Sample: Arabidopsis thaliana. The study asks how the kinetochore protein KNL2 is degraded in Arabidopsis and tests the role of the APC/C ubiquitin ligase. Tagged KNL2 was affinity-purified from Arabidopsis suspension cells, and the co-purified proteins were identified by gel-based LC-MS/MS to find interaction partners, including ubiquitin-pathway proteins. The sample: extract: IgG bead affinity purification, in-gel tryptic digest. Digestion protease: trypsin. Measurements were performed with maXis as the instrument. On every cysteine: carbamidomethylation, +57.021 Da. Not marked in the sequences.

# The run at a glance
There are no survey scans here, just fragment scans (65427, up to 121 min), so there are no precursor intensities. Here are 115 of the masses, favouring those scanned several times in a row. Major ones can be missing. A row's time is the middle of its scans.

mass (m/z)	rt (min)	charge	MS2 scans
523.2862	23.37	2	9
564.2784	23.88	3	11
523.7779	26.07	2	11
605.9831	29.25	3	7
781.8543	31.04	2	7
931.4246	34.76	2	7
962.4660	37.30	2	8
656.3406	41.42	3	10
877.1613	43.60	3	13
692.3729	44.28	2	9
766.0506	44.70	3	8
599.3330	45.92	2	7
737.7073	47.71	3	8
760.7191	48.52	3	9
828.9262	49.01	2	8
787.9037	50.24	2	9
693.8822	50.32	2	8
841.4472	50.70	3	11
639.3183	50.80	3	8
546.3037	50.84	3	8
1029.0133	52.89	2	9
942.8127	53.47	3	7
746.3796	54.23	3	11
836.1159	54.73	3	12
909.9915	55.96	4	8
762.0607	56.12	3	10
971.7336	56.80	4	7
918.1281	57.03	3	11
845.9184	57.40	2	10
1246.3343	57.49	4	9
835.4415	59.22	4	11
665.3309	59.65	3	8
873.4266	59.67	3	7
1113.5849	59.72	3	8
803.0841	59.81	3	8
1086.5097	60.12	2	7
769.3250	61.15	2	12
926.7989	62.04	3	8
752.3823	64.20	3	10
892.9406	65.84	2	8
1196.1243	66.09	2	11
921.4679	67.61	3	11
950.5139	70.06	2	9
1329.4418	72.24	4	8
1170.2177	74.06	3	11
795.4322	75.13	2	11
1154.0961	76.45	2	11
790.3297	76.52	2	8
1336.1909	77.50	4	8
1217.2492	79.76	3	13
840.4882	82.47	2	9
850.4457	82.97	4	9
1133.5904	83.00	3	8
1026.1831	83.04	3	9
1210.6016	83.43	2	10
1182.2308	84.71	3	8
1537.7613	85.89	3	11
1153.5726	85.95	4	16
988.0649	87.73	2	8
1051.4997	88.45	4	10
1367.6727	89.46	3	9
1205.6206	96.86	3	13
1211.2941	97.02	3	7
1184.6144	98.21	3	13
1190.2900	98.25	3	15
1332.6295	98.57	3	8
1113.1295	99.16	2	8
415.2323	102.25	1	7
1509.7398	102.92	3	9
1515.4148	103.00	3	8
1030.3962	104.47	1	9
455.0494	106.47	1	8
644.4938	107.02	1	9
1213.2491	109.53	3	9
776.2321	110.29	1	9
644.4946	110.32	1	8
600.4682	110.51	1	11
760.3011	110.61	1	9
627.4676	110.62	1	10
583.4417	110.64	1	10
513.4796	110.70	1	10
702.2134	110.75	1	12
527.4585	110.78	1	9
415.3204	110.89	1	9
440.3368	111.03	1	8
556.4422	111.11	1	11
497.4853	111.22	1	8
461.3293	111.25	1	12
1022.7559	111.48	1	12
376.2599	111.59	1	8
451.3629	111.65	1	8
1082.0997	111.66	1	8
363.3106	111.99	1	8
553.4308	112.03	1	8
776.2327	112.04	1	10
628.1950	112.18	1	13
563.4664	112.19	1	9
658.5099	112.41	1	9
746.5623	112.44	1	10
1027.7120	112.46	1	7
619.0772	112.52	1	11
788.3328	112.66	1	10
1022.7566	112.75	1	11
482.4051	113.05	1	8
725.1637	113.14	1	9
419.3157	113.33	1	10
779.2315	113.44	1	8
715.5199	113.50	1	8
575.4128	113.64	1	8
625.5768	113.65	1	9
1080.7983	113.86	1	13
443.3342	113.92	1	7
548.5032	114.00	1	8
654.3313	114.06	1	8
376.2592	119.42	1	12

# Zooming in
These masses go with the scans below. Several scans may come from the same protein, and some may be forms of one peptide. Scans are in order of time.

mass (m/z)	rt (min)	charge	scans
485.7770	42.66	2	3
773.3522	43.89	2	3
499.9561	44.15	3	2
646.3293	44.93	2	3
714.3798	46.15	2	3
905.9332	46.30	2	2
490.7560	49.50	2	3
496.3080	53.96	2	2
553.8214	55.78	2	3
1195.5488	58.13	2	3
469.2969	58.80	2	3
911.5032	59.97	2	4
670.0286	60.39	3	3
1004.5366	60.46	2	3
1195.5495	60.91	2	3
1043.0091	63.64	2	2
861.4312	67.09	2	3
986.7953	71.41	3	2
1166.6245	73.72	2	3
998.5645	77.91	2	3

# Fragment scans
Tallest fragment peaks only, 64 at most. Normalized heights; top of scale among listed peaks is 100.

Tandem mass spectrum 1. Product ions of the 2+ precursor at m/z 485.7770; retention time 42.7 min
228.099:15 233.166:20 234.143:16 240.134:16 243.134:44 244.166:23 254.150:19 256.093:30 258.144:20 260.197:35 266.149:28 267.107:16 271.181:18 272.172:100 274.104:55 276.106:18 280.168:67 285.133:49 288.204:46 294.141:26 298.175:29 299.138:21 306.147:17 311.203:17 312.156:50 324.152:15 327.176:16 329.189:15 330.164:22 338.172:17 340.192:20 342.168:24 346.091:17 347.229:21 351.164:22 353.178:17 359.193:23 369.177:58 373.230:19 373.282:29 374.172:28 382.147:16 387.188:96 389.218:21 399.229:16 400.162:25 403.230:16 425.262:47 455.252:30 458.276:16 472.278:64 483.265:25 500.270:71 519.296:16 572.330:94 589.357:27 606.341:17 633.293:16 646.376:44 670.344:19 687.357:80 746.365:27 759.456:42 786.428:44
What each peak is: 288.20 [y2] | 425.26 [y3] | 572.33 [y4] | 687.36 [y5] | 786.43 [y6] | 399.23 [b4]
First choice: ALVDFHLR [very strong, 99%]
From: Transducin family protein / WD-40 repeat family protein (AN1_LOCUS14585, A0A654FC60)

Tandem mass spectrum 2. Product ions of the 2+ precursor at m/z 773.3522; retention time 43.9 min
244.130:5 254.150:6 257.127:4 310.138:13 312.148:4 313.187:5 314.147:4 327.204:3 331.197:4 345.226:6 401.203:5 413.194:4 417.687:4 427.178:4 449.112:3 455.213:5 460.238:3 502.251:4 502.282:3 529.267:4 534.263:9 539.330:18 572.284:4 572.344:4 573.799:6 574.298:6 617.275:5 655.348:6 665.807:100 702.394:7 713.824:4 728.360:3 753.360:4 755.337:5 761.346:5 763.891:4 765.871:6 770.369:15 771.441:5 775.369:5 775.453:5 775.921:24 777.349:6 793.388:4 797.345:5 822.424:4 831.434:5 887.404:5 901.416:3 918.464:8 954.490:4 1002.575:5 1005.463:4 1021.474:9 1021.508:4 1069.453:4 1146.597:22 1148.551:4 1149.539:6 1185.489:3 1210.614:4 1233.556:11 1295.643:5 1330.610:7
What each peak is: 534.26 [y4] | 777.35 [y6] | 1021.47 [y8] | 1233.56 [y10] | 617.28 [y10^2] | 1330.61 [y11] | 665.81 [y11^2] | 244.13 [y2-NH3] | 713.82 [y12-H2O^2] | 310.14 [internal PPD]
First choice: TNPPDPFQDSWNK [strong, 90%]
From: Auxilin-related protein 2 (At4g12770, Q0WQ57)

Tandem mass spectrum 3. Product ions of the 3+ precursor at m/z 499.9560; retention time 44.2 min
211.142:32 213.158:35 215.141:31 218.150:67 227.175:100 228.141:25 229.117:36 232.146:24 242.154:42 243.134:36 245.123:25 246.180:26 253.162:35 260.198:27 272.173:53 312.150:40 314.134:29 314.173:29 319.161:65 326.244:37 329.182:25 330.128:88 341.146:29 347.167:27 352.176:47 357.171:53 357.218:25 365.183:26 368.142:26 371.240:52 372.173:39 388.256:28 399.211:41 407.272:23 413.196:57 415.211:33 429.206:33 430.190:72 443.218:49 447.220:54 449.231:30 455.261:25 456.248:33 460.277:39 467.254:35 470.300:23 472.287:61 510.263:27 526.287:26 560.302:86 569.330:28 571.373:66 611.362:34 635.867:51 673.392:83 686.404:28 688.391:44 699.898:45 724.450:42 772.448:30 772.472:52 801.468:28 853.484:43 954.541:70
What each peak is: no ion series assigned
First choice: none found

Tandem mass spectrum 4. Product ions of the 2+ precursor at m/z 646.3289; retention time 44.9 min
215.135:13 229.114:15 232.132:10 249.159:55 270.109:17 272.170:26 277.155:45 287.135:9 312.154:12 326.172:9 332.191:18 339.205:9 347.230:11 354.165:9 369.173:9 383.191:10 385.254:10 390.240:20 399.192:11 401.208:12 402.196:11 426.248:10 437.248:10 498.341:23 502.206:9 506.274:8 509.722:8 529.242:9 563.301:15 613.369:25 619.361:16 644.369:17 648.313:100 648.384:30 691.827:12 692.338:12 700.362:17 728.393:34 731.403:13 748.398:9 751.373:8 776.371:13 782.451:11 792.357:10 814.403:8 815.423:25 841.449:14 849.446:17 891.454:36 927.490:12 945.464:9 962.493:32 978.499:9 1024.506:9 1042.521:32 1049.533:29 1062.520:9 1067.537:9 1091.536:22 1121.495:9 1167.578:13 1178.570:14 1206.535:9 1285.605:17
What each peak is: 272.17 [y2] | 385.25 [y3] | 498.34 [y4] | 613.37 [y5] | 728.39 [y6] | 891.45 [y7] | 962.49 [y8] | 1091.54 [y9] | 1178.57 [y10] | 401.21 [b4] | 945.46 [y8-NH3] | 312.15 [b3-H2O] | 383.19 [b4-H2O]
First choice: LSEAYDDIIPR [very strong, 99%]
From: RNA-dependent RNA polymerase 2 (RDR2, O82504)

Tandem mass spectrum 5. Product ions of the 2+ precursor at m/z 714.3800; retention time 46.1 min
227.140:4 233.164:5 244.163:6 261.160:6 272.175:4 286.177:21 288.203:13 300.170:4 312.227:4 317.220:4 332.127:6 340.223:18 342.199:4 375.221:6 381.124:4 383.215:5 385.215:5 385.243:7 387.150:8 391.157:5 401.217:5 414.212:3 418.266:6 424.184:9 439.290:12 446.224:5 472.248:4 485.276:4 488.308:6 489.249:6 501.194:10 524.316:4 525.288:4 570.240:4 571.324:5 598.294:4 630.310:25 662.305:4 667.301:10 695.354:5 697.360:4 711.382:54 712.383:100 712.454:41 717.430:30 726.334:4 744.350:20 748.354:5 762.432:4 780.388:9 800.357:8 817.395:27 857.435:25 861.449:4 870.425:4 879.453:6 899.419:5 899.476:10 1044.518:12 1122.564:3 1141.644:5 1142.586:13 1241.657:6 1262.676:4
What each peak is: 244.16 [y2] | 446.22 [y4] | 630.31 [y6] | 744.35 [y7] | 857.44 [y8] | 1142.59 [y10] | 1241.66 [y11] | 286.18 [b3] | 385.24 [b4] | 571.32 [b5] | 227.14 [y2-NH3] | 726.33 [y7-H2O] | 387.15 [internal PSSD] | 414.21 [internal WLN]
First choice: SVVVWLNPSSDPK [very strong, 99%]
From: Transducin family protein / WD-40 repeat family protein (AN1_LOCUS14585, A0A654FC60)

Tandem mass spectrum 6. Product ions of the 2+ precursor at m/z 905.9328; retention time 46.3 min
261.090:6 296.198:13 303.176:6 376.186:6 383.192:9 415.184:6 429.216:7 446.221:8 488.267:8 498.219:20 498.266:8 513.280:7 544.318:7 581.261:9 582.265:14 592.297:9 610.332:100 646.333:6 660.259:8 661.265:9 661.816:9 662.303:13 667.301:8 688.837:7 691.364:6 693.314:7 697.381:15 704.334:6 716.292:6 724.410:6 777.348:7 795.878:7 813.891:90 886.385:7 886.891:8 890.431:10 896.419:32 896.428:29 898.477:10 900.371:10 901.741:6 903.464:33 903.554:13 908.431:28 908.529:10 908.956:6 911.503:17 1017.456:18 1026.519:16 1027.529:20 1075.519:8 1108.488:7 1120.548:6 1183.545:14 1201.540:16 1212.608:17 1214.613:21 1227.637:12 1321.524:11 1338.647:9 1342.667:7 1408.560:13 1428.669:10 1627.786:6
What each peak is: 513.28 [y5] | 610.33 [y6] | 911.50 [y9] | 1026.52 [y10] | 1212.61 [y11] | 1428.67 [y13] | 813.89 [y15^2] | 383.19 [b4] | 498.22 [b5] | 900.37 [b8] | 1201.54 [b11] | 581.26 [b6-H2O] | 1183.55 [b11-H2O] | 415.18 [internal PTDT] | 716.29 [internal PTDTWD] | 1027.53 [y10+i]
First choice: PSPTDTWDSTLPGPPSR [very strong, 99%]
From: Transducin family protein / WD-40 repeat family protein (AN1_LOCUS14585, A0A654FC60)

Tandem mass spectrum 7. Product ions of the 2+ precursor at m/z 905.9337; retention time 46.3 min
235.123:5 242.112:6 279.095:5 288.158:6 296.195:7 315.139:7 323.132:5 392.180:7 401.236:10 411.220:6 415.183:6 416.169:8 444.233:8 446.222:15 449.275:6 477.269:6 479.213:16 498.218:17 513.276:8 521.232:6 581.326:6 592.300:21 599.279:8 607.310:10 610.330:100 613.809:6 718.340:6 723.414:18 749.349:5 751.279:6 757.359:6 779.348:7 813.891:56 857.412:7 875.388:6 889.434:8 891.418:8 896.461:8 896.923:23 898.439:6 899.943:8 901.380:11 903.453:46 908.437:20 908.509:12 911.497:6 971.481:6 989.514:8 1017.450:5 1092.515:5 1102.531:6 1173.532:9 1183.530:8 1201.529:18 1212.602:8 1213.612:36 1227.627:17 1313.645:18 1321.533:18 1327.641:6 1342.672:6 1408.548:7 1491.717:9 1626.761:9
The same precursor as scan 6 and at about the same time. The peaks in common include scan 6's b5, b11, y5, y6, y9, y11 and y15^2.
What each peak is: 513.28 [y5] | 610.33 [y6] | 723.41 [y7] | 911.50 [y9] | 1212.60 [y11] | 1313.65 [y12] | 1626.76 [y15] | 813.89 [y15^2] | 857.41 [y16^2] | 498.22 [b5] | 599.28 [b6] | 1201.53 [b11] | 1183.53 [b11-H2O] | 896.92 [parent-H2O^2] | 415.18 [internal PTDT]
First choice: PSPTDTWDSTLPGPPSR [very strong, 99%]
From: Transducin family protein / WD-40 repeat family protein (AN1_LOCUS14585, A0A654FC60)

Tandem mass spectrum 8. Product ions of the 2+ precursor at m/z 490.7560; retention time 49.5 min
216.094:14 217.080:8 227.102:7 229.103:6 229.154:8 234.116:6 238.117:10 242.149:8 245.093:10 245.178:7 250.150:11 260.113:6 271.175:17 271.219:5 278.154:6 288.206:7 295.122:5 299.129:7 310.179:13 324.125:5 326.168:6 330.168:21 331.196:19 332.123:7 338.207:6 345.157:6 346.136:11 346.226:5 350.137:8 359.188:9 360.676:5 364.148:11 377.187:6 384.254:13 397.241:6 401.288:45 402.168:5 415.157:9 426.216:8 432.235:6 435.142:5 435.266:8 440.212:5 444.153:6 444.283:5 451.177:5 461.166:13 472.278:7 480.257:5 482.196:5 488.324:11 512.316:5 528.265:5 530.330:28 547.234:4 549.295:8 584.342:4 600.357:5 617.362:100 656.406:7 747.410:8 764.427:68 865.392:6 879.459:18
What each peak is: 288.21 [y2] | 401.29 [y3] | 530.33 [y4] | 617.36 [y5] | 764.43 [y6] | 879.46 [y7] | 217.08 [b2] | 364.15 [b3] | 451.18 [b4] | 271.18 [y2-NH3] | 384.25 [y3-NH3] | 512.32 [y4-H2O] | 747.41 [y6-NH3] | 346.14 [b3-H2O] | 330.17 [internal SEL] | 332.12 [internal DFS-H2O] | 350.14 [internal DFS]
First choice: TDFSELLR [very strong, 99%]
From: Transducin family protein / WD-40 repeat family protein (AN1_LOCUS14585, A0A654FC60)

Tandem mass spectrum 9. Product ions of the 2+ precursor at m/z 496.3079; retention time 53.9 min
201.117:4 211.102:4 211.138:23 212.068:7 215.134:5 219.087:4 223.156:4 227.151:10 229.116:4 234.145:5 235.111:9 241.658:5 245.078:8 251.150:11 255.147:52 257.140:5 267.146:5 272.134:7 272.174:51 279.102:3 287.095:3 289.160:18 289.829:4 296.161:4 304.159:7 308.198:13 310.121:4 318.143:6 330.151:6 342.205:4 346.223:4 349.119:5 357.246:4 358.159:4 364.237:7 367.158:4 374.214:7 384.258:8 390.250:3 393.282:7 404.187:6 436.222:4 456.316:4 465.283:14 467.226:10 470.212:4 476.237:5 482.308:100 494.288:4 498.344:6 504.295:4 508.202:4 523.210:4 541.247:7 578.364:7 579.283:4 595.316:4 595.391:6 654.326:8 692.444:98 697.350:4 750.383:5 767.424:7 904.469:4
What each peak is: 272.17 [y2] | 482.31 [y4] | 241.66 [y4^2] | 595.39 [y5] | 692.44 [y6] | 255.15 [y2-NH3] | 465.28 [y4-NH3] | 578.36 [y5-NH3] | 308.20 [internal PLP]
First choice: WIPLPLPR [strong, 95%]
From: Transducin family protein / WD-40 repeat family protein (AN1_LOCUS14585, A0A654FC60)

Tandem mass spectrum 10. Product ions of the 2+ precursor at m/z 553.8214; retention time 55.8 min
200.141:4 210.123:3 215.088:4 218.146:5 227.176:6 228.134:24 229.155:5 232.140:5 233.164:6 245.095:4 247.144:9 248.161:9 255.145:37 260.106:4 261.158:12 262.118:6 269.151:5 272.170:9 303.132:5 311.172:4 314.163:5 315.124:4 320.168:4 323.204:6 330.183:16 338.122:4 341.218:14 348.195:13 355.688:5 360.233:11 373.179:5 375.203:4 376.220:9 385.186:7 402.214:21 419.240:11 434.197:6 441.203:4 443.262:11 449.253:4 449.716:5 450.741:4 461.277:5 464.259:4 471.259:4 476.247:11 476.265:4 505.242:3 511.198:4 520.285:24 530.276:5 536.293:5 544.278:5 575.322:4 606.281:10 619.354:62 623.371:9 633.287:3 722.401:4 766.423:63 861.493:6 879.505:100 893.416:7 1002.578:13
What each peak is: 272.17 [y2] | 419.24 [y3] | 520.29 [y4] | 619.35 [y5] | 766.42 [y6] | 879.51 [y7] | 228.13 [b2] | 341.22 [b3] | 255.15 [y2-NH3] | 402.21 [y3-NH3] | 375.20 [y6-NH3^2] | 861.49 [y7-H2O] | 210.12 [b2-H2O] | 323.20 [b3-H2O] | 471.26 [b4-NH3] | 200.14 [a2] | 227.18 [internal IL] | 233.16 [internal LF-CO] | 247.14 [internal FV] | 261.16 [internal LF] | 461.28 [internal LFVT]
First choice: NILFVTFPR [very strong, 99%]
From: Transducin family protein / WD-40 repeat family protein (AN1_LOCUS14585, A0A654FC60)

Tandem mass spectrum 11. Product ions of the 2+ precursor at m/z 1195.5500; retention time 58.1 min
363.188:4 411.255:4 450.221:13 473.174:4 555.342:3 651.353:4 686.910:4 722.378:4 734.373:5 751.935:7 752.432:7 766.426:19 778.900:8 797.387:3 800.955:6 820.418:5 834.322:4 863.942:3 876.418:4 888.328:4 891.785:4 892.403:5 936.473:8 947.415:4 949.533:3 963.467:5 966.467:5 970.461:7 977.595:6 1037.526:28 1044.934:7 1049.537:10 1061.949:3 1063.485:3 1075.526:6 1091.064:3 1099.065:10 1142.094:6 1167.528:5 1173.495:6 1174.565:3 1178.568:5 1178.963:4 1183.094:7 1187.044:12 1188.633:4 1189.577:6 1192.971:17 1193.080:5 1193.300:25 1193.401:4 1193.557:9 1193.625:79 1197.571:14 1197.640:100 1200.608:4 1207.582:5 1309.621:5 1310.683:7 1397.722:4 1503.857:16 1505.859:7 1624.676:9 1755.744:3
What each peak is: 766.43 [y6] | 1310.68 [y12] | 1397.72 [y13] | 1624.68 [b18] | 734.37 [y14-NH3^2] | 888.33 [b10-H2O] | 1187.04 [parent-NH3^2]
First choice: EAASN(+0.98)GNSSSSSPASAAFPLYFAR [weak, 50%]; or EAASNGN(+0.98)SSSSSPASAAFPLYFAR [very weak, 10%]
From: Transducin family protein / WD-40 repeat family protein (AN1_LOCUS14585, A0A654FC60), if the peptide is right

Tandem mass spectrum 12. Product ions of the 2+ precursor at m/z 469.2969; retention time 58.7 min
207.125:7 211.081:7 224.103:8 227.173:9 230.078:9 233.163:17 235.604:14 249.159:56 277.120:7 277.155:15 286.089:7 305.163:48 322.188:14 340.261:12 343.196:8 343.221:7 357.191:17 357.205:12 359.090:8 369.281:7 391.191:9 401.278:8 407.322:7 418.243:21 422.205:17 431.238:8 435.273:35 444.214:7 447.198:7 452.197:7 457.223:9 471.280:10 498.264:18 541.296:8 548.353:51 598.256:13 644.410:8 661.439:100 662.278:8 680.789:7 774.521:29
What each peak is: 322.19 [y2] | 435.27 [y3] | 548.35 [y4] | 661.44 [y5] | 774.52 [y6] | 277.16 [b2] | 305.16 [y2-NH3] | 418.24 [y3-NH3] | 644.41 [y5-NH3] | 249.16 [a2] | 340.26 [internal LLI]
First choice: YLLILFR [very strong, 99%]
From: Transducin family protein / WD-40 repeat family protein (AN1_LOCUS14585, A0A654FC60)

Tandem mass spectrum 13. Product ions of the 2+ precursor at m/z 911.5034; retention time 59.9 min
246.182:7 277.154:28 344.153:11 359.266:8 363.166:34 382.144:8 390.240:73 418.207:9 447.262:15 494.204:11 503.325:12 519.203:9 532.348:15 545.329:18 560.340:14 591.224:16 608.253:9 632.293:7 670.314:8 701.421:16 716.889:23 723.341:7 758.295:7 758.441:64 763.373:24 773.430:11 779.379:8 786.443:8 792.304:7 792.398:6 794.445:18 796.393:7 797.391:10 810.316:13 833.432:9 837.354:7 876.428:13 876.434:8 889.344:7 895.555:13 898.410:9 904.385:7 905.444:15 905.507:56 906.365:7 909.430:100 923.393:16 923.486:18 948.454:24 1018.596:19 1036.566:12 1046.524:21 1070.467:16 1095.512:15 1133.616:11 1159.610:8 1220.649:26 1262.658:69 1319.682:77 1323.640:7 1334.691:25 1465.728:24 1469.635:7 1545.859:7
What each peak is: 246.18 [y2] | 794.45 [y7] | 923.49 [y8] | 1036.57 [y9] | 1262.66 [y11] | 1319.68 [y12] | 716.89 [y13^2] | 1545.86 [y14] | 773.43 [y14^2] | 277.15 [b2] | 390.24 [b3] | 503.33 [b4] | 560.34 [b5] | 786.44 [b7] | 532.35 [a5] | 758.44 [a7] | 447.26 [internal YLLG]
First choice: IYLLGPELETANYVVK [very strong, 99%]
From: RNA-dependent RNA polymerase 2 (RDR2, O82504)

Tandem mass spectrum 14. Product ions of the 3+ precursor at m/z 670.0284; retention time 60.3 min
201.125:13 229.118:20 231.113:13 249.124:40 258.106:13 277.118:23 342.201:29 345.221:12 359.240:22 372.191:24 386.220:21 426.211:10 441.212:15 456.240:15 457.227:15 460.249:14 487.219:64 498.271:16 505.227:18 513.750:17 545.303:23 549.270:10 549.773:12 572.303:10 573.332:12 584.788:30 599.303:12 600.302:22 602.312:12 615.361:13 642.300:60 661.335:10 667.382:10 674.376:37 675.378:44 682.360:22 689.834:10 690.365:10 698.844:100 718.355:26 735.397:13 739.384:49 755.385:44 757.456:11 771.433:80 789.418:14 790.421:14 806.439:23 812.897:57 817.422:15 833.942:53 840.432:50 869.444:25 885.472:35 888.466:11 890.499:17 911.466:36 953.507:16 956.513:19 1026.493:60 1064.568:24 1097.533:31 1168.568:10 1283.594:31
What each peak is: 460.25 [y4] | 757.46 [y7] | 675.38 [y13^2] | 790.42 [y15^2] | 833.94 [y16^2] | 229.12 [b2] | 342.20 [b3] | 201.13 [a2]
First choice: DLLSTEPSASHLLLAVADR [strong, 90%]
From: Transducin family protein / WD-40 repeat family protein (AN1_LOCUS14585, A0A654FC60)

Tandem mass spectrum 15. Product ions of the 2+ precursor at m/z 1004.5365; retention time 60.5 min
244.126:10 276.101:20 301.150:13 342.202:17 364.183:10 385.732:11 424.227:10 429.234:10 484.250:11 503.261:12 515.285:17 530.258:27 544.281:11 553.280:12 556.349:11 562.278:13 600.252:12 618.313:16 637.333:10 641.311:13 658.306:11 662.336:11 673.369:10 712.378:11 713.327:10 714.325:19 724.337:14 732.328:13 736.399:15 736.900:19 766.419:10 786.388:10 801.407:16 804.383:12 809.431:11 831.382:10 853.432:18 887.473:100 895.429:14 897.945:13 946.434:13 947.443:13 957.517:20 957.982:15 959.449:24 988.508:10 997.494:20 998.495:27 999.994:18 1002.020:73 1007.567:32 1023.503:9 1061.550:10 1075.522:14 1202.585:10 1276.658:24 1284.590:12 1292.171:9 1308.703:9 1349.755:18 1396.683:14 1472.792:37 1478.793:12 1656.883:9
What each peak is: 1349.76 [y13] | 1478.79 [y14] | 342.20 [b3] | 429.23 [b4] | 641.31 [b6-H2O]
First choice: DLLSTEPSASHLLLAVADR [weak, 60%]
From: Transducin family protein / WD-40 repeat family protein (AN1_LOCUS14585, A0A654FC60), if the peptide is right

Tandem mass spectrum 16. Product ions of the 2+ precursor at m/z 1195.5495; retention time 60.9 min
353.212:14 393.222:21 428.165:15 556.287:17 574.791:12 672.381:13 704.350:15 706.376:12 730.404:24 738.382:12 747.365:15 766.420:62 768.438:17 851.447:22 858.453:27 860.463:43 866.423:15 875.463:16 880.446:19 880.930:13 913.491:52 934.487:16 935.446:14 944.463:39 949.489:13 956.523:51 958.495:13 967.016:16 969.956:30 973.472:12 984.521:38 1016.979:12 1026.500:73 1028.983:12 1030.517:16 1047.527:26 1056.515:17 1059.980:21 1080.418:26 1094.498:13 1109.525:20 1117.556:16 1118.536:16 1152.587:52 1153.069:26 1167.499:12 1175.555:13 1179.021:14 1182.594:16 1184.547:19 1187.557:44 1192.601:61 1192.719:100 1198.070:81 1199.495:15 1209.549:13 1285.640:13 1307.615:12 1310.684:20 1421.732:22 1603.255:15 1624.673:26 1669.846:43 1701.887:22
What each peak is: 393.22 [y3] | 556.29 [y4] | 766.42 [y6] | 913.49 [y7] | 984.52 [y8] | 1310.68 [y12] | 1059.98 [y21^2] | 1080.42 [b12] | 1624.67 [b18]
First choice: EAASN(+0.98)GNSSSSSPASAAFPLYFAR [moderate, 70%]; or EAASNGN(+0.98)SSSSSPASAAFPLYFAR [very weak, 15%]
These differ only in where the modification sits.
From: Transducin family protein / WD-40 repeat family protein (AN1_LOCUS14585, A0A654FC60)

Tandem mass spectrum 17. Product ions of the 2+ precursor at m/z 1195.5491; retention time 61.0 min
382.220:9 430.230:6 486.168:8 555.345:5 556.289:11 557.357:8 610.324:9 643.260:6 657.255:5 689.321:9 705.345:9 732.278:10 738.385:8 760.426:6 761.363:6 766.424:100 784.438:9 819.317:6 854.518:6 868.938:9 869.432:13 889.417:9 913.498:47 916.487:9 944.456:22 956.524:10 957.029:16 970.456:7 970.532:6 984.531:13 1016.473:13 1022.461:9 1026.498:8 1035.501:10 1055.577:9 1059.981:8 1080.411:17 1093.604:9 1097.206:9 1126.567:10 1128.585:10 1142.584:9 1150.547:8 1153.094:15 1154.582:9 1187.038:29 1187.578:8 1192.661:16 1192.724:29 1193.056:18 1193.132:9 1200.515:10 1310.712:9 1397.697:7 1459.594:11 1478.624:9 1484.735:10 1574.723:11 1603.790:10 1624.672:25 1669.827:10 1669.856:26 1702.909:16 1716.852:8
What each peak is: 556.29 [y4] | 766.42 [y6] | 913.50 [y7] | 984.53 [y8] | 1055.58 [y9] | 1142.58 [y10] | 1310.71 [y12] | 1397.70 [y13] | 1484.74 [y14] | 1016.47 [y20^2] | 1059.98 [y21^2] | 732.28 [b8] | 819.32 [b9] | 1080.41 [b12] | 1624.67 [b18] | 1459.59 [b17-H2O] | 1187.04 [parent-NH3^2]
First choice: EAASN(+0.98)GNSSSSSPASAAFPLYFAR [moderate, 75%]; or EAASNGN(+0.98)SSSSSPASAAFPLYFAR [very weak, 20%]
These differ only in where the modification sits.
From: Transducin family protein / WD-40 repeat family protein (AN1_LOCUS14585, A0A654FC60)

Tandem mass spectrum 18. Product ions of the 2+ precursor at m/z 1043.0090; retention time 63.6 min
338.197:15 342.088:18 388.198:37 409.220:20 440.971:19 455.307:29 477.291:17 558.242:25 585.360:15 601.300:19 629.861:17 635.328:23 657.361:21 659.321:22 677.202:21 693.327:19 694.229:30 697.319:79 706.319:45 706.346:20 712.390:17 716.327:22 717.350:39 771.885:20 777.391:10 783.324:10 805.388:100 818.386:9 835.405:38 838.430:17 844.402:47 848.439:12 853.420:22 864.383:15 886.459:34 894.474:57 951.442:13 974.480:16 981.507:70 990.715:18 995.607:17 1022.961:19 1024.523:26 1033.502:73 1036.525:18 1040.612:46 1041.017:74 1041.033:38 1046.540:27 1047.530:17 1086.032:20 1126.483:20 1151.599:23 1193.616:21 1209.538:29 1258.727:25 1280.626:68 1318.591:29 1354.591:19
What each peak is: 409.22 [y3] | 981.51 [y9] | 1280.63 [y12] | 706.32 [b6] | 805.39 [b7] | 777.39 [a7]
First choice: WPSTSFVPSDGLVTAMAYR [weak, 55%]
From: Transducin family protein / WD-40 repeat family protein (AN1_LOCUS14585, A0A654FC60), if the peptide is right

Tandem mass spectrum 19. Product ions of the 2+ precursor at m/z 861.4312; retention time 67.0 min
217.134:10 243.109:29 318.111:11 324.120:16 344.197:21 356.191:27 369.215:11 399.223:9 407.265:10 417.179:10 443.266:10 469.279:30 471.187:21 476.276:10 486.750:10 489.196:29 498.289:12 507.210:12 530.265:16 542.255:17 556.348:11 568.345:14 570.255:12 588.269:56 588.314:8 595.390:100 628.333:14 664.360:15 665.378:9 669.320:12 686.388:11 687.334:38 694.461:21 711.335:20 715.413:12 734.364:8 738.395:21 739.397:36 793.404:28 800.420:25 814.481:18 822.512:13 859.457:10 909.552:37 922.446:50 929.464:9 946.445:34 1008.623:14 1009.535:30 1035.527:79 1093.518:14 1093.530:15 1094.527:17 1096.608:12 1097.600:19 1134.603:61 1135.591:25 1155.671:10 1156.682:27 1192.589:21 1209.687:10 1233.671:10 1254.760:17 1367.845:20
What each peak is: 476.28 [y4] | 664.36 [y6] | 793.40 [y7] | 922.45 [y8] | 1035.53 [y9] | 1134.60 [y10] | 1233.67 [y11] | 739.40 [y13^2] | 489.20 [b4] | 588.27 [b5] | 687.33 [b6] | 800.42 [b7] | 929.46 [b8] | 324.12 [b3-H2O] | 471.19 [b4-H2O] | 570.26 [b5-H2O] | 669.32 [b6-H2O] | 344.20 [internal PFV] | 443.27 [internal PFVV] | 556.35 [internal PFVVL]
First choice: EDPFVVLEESTSTLR [very strong, 99%]
From: Auxilin-related protein 2 (At4g12770, Q0WQ57)
Further peaks fit a co-eluting peptide: NQILVFVSQVPPILR [z=2] - 243.11 [b2] | 356.19 [b3] | 469.28 [b4] | 568.35 [b5] | 595.39 [y5] | 694.46 [y6] | 715.41 [b6] | 814.48 [b7] | 909.55 [y8] | 1008.62 [y9] | 1254.76 [y11] | 1367.85 [y12]

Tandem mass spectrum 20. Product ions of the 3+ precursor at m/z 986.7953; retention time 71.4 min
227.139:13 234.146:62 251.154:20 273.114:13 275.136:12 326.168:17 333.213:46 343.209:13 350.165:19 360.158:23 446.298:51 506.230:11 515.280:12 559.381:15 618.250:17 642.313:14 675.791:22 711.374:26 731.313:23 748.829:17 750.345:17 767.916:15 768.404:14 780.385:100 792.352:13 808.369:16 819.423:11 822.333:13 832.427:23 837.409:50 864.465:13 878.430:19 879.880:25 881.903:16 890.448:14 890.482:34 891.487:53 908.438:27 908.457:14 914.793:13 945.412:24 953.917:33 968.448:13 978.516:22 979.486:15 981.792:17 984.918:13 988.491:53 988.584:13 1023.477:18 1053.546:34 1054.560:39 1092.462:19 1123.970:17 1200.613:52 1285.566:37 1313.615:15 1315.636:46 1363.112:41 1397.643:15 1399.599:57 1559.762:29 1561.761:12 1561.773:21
What each peak is: 234.15 [y2] | 333.21 [y3] | 446.30 [y4] | 559.38 [y5] | 890.48 [y8] | 1053.55 [y9] | 1200.61 [y10] | 1315.64 [y11] | 1559.76 [y13] | 780.39 [y13^2] | 837.41 [y14^2] | 968.45 [y16^2] | 251.15 [b2] | 908.44 [b9] | 1023.48 [b10] | 1285.57 [b12] | 1399.60 [b13] | 748.83 [b14^2] | 879.88 [b16^2] | 1092.46 [b19^2] | 1363.11 [b24^2] | 890.45 [b9-H2O] | 1397.64 [b25-H2O^2] | 360.16 [internal PFD]
First choice: IHPDGTSSIDFDNPFDFYDESLLVSK [very strong, 99%]
From: Transducin family protein / WD-40 repeat family protein (AN1_LOCUS14585, A0A654FC60)

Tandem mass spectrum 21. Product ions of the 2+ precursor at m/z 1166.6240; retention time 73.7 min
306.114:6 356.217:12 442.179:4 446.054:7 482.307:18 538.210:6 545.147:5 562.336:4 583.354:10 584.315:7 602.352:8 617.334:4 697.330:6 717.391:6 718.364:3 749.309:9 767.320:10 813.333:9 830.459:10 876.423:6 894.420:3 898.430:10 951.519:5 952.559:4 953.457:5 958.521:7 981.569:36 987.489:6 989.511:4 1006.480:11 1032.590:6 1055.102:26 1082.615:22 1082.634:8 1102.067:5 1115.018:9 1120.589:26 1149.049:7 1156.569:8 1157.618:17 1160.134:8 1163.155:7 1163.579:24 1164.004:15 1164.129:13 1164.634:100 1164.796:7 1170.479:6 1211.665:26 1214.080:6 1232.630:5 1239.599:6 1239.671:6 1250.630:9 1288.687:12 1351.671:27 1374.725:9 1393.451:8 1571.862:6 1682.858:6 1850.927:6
What each peak is: 482.31 [y4] | 583.35 [y5] | 981.57 [y9] | 1082.62 [y10] | 1211.67 [y11] | 1374.73 [y12] | 356.22 [b3] | 602.35 [b5] | 830.46 [b7] | 958.52 [b8] | 1250.63 [b10] | 1351.67 [b11] | 1850.93 [b16] | 1232.63 [b10-H2O] | 1157.62 [parent-H2O^2]
First choice: ELLVFDLQYETPLSTTPLPR [very strong, 98%]
From: Transducin family protein / WD-40 repeat family protein (AN1_LOCUS14585, A0A654FC60)

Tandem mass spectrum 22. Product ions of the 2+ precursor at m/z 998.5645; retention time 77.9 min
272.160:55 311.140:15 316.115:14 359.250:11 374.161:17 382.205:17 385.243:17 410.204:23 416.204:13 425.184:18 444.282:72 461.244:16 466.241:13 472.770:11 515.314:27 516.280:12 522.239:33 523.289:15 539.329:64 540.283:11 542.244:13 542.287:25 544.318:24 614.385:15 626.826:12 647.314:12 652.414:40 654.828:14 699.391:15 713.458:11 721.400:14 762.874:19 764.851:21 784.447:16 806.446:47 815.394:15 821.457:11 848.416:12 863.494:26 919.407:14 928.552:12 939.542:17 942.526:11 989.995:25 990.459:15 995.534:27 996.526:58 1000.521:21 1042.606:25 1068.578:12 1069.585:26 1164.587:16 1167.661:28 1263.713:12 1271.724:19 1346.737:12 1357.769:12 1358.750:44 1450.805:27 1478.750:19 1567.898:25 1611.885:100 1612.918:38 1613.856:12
What each peak is: 539.33 [y5] | 652.41 [y6] | 939.54 [y8] | 1068.58 [y9] | 1167.66 [y10] | 1611.89 [y14] | 806.45 [y14^2] | 272.16 [b3] | 385.24 [b4] | 928.55 [b9]
First choice: SLALPFTVVEWTLPAVPR [strong, 85%]
From: Transducin family protein / WD-40 repeat family protein (AN1_LOCUS14585, A0A654FC60)

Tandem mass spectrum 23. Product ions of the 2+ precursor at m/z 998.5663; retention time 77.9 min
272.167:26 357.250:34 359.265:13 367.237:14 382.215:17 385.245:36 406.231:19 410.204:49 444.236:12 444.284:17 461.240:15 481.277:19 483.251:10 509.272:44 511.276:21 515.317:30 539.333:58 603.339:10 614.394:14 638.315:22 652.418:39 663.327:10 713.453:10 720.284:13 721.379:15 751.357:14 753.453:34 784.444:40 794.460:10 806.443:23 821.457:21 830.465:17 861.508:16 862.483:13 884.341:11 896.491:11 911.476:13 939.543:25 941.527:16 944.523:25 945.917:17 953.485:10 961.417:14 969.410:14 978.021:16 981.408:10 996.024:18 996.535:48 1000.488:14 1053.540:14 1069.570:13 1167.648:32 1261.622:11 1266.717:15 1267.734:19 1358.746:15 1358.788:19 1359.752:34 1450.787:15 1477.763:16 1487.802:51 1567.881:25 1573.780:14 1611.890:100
Same precursor as scan 22 and at about the same time. The peaks in common include scan 22's b4, y5, y6, y8, y10, y14 and y14^2.
What each peak is: 272.17 [y2] | 539.33 [y5] | 652.42 [y6] | 753.45 [y7] | 939.54 [y8] | 1167.65 [y10] | 1266.72 [y11] | 1611.89 [y14] | 806.44 [y14^2] | 385.25 [b4] | 367.24 [b4-H2O] | 357.25 [a4]
First choice: SLALPFTVVEWTLPAVPR [strong, 90%]
From: Transducin family protein / WD-40 repeat family protein (AN1_LOCUS14585, A0A654FC60)

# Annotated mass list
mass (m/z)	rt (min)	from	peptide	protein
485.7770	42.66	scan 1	ALVDFHLR	Transducin family protein / WD-40 repeat family protein (A0A654FC60)
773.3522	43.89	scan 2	TNPPDPFQDSWNK	At4g12770
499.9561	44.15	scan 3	unknown	-
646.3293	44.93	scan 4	LSEAYDDIIPR	RDR2
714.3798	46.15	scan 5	SVVVWLNPSSDPK	Transducin family protein / WD-40 repeat family protein (A0A654FC60)
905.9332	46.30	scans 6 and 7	PSPTDTWDSTLPGPPSR	Transducin family protein / WD-40 repeat family protein (A0A654FC60)
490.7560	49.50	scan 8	TDFSELLR	Transducin family protein / WD-40 repeat family protein (A0A654FC60)
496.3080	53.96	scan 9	WIPLPLPR	Transducin family protein / WD-40 repeat family protein (A0A654FC60)
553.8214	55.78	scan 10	NILFVTFPR	Transducin family protein / WD-40 repeat family protein (A0A654FC60)
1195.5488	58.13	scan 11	EAASN(+0.98)GNSSSSSPASAAFPLYFAR (only a guess)	Transducin family protein / WD-40 repeat family protein (A0A654FC60), if the peptide is right
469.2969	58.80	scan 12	YLLILFR	Transducin family protein / WD-40 repeat family protein (A0A654FC60)
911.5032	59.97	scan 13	IYLLGPELETANYVVK	RDR2
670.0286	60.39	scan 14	DLLSTEPSASHLLLAVADR	Transducin family protein / WD-40 repeat family protein (A0A654FC60)
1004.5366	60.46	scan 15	DLLSTEPSASHLLLAVADR (uncertain)	Transducin family protein / WD-40 repeat family protein (A0A654FC60), if the peptide is right
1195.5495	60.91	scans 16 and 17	EAASN(+0.98)GNSSSSSPASAAFPLYFAR (site uncertain)	Transducin family protein / WD-40 repeat family protein (A0A654FC60)
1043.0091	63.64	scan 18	WPSTSFVPSDGLVTAMAYR (uncertain)	Transducin family protein / WD-40 repeat family protein (A0A654FC60), if the peptide is right
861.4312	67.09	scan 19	EDPFVVLEESTSTLR	At4g12770
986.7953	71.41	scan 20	IHPDGTSSIDFDNPFDFYDESLLVSK	Transducin family protein / WD-40 repeat family protein (A0A654FC60)
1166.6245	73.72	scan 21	ELLVFDLQYETPLSTTPLPR	Transducin family protein / WD-40 repeat family protein (A0A654FC60)
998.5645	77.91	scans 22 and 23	SLALPFTVVEWTLPAVPR	Transducin family protein / WD-40 repeat family protein (A0A654FC60)

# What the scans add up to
- Scans 1, 5, 6, 7, 8, 9, 10, 12, 14, 16, 17, 20, 21, 22 and 23: 12 peptides of Transducin family protein / WD-40 repeat family protein (AN1_LOCUS14585, A0A654FC60). These scans cover residues 6-22, 76-102, 107-127, 218-225, 229-252, 261-289, 366-391, 612-618 and 636-653 of its 1319 residues. Scans 11, 15 and 18 may belong here too.
- Scans 2 and 19: 2 peptides of Auxilin-related protein 2 (At4g12770, Q0WQ57). These scans cover residues 230-244 and 683-695 of its 891 residues.
- Scans 4 and 13: 2 peptides of RNA-dependent RNA polymerase 2 (RDR2, O82504). These scans cover residues 88-98 and 391-406 of its 1133 residues.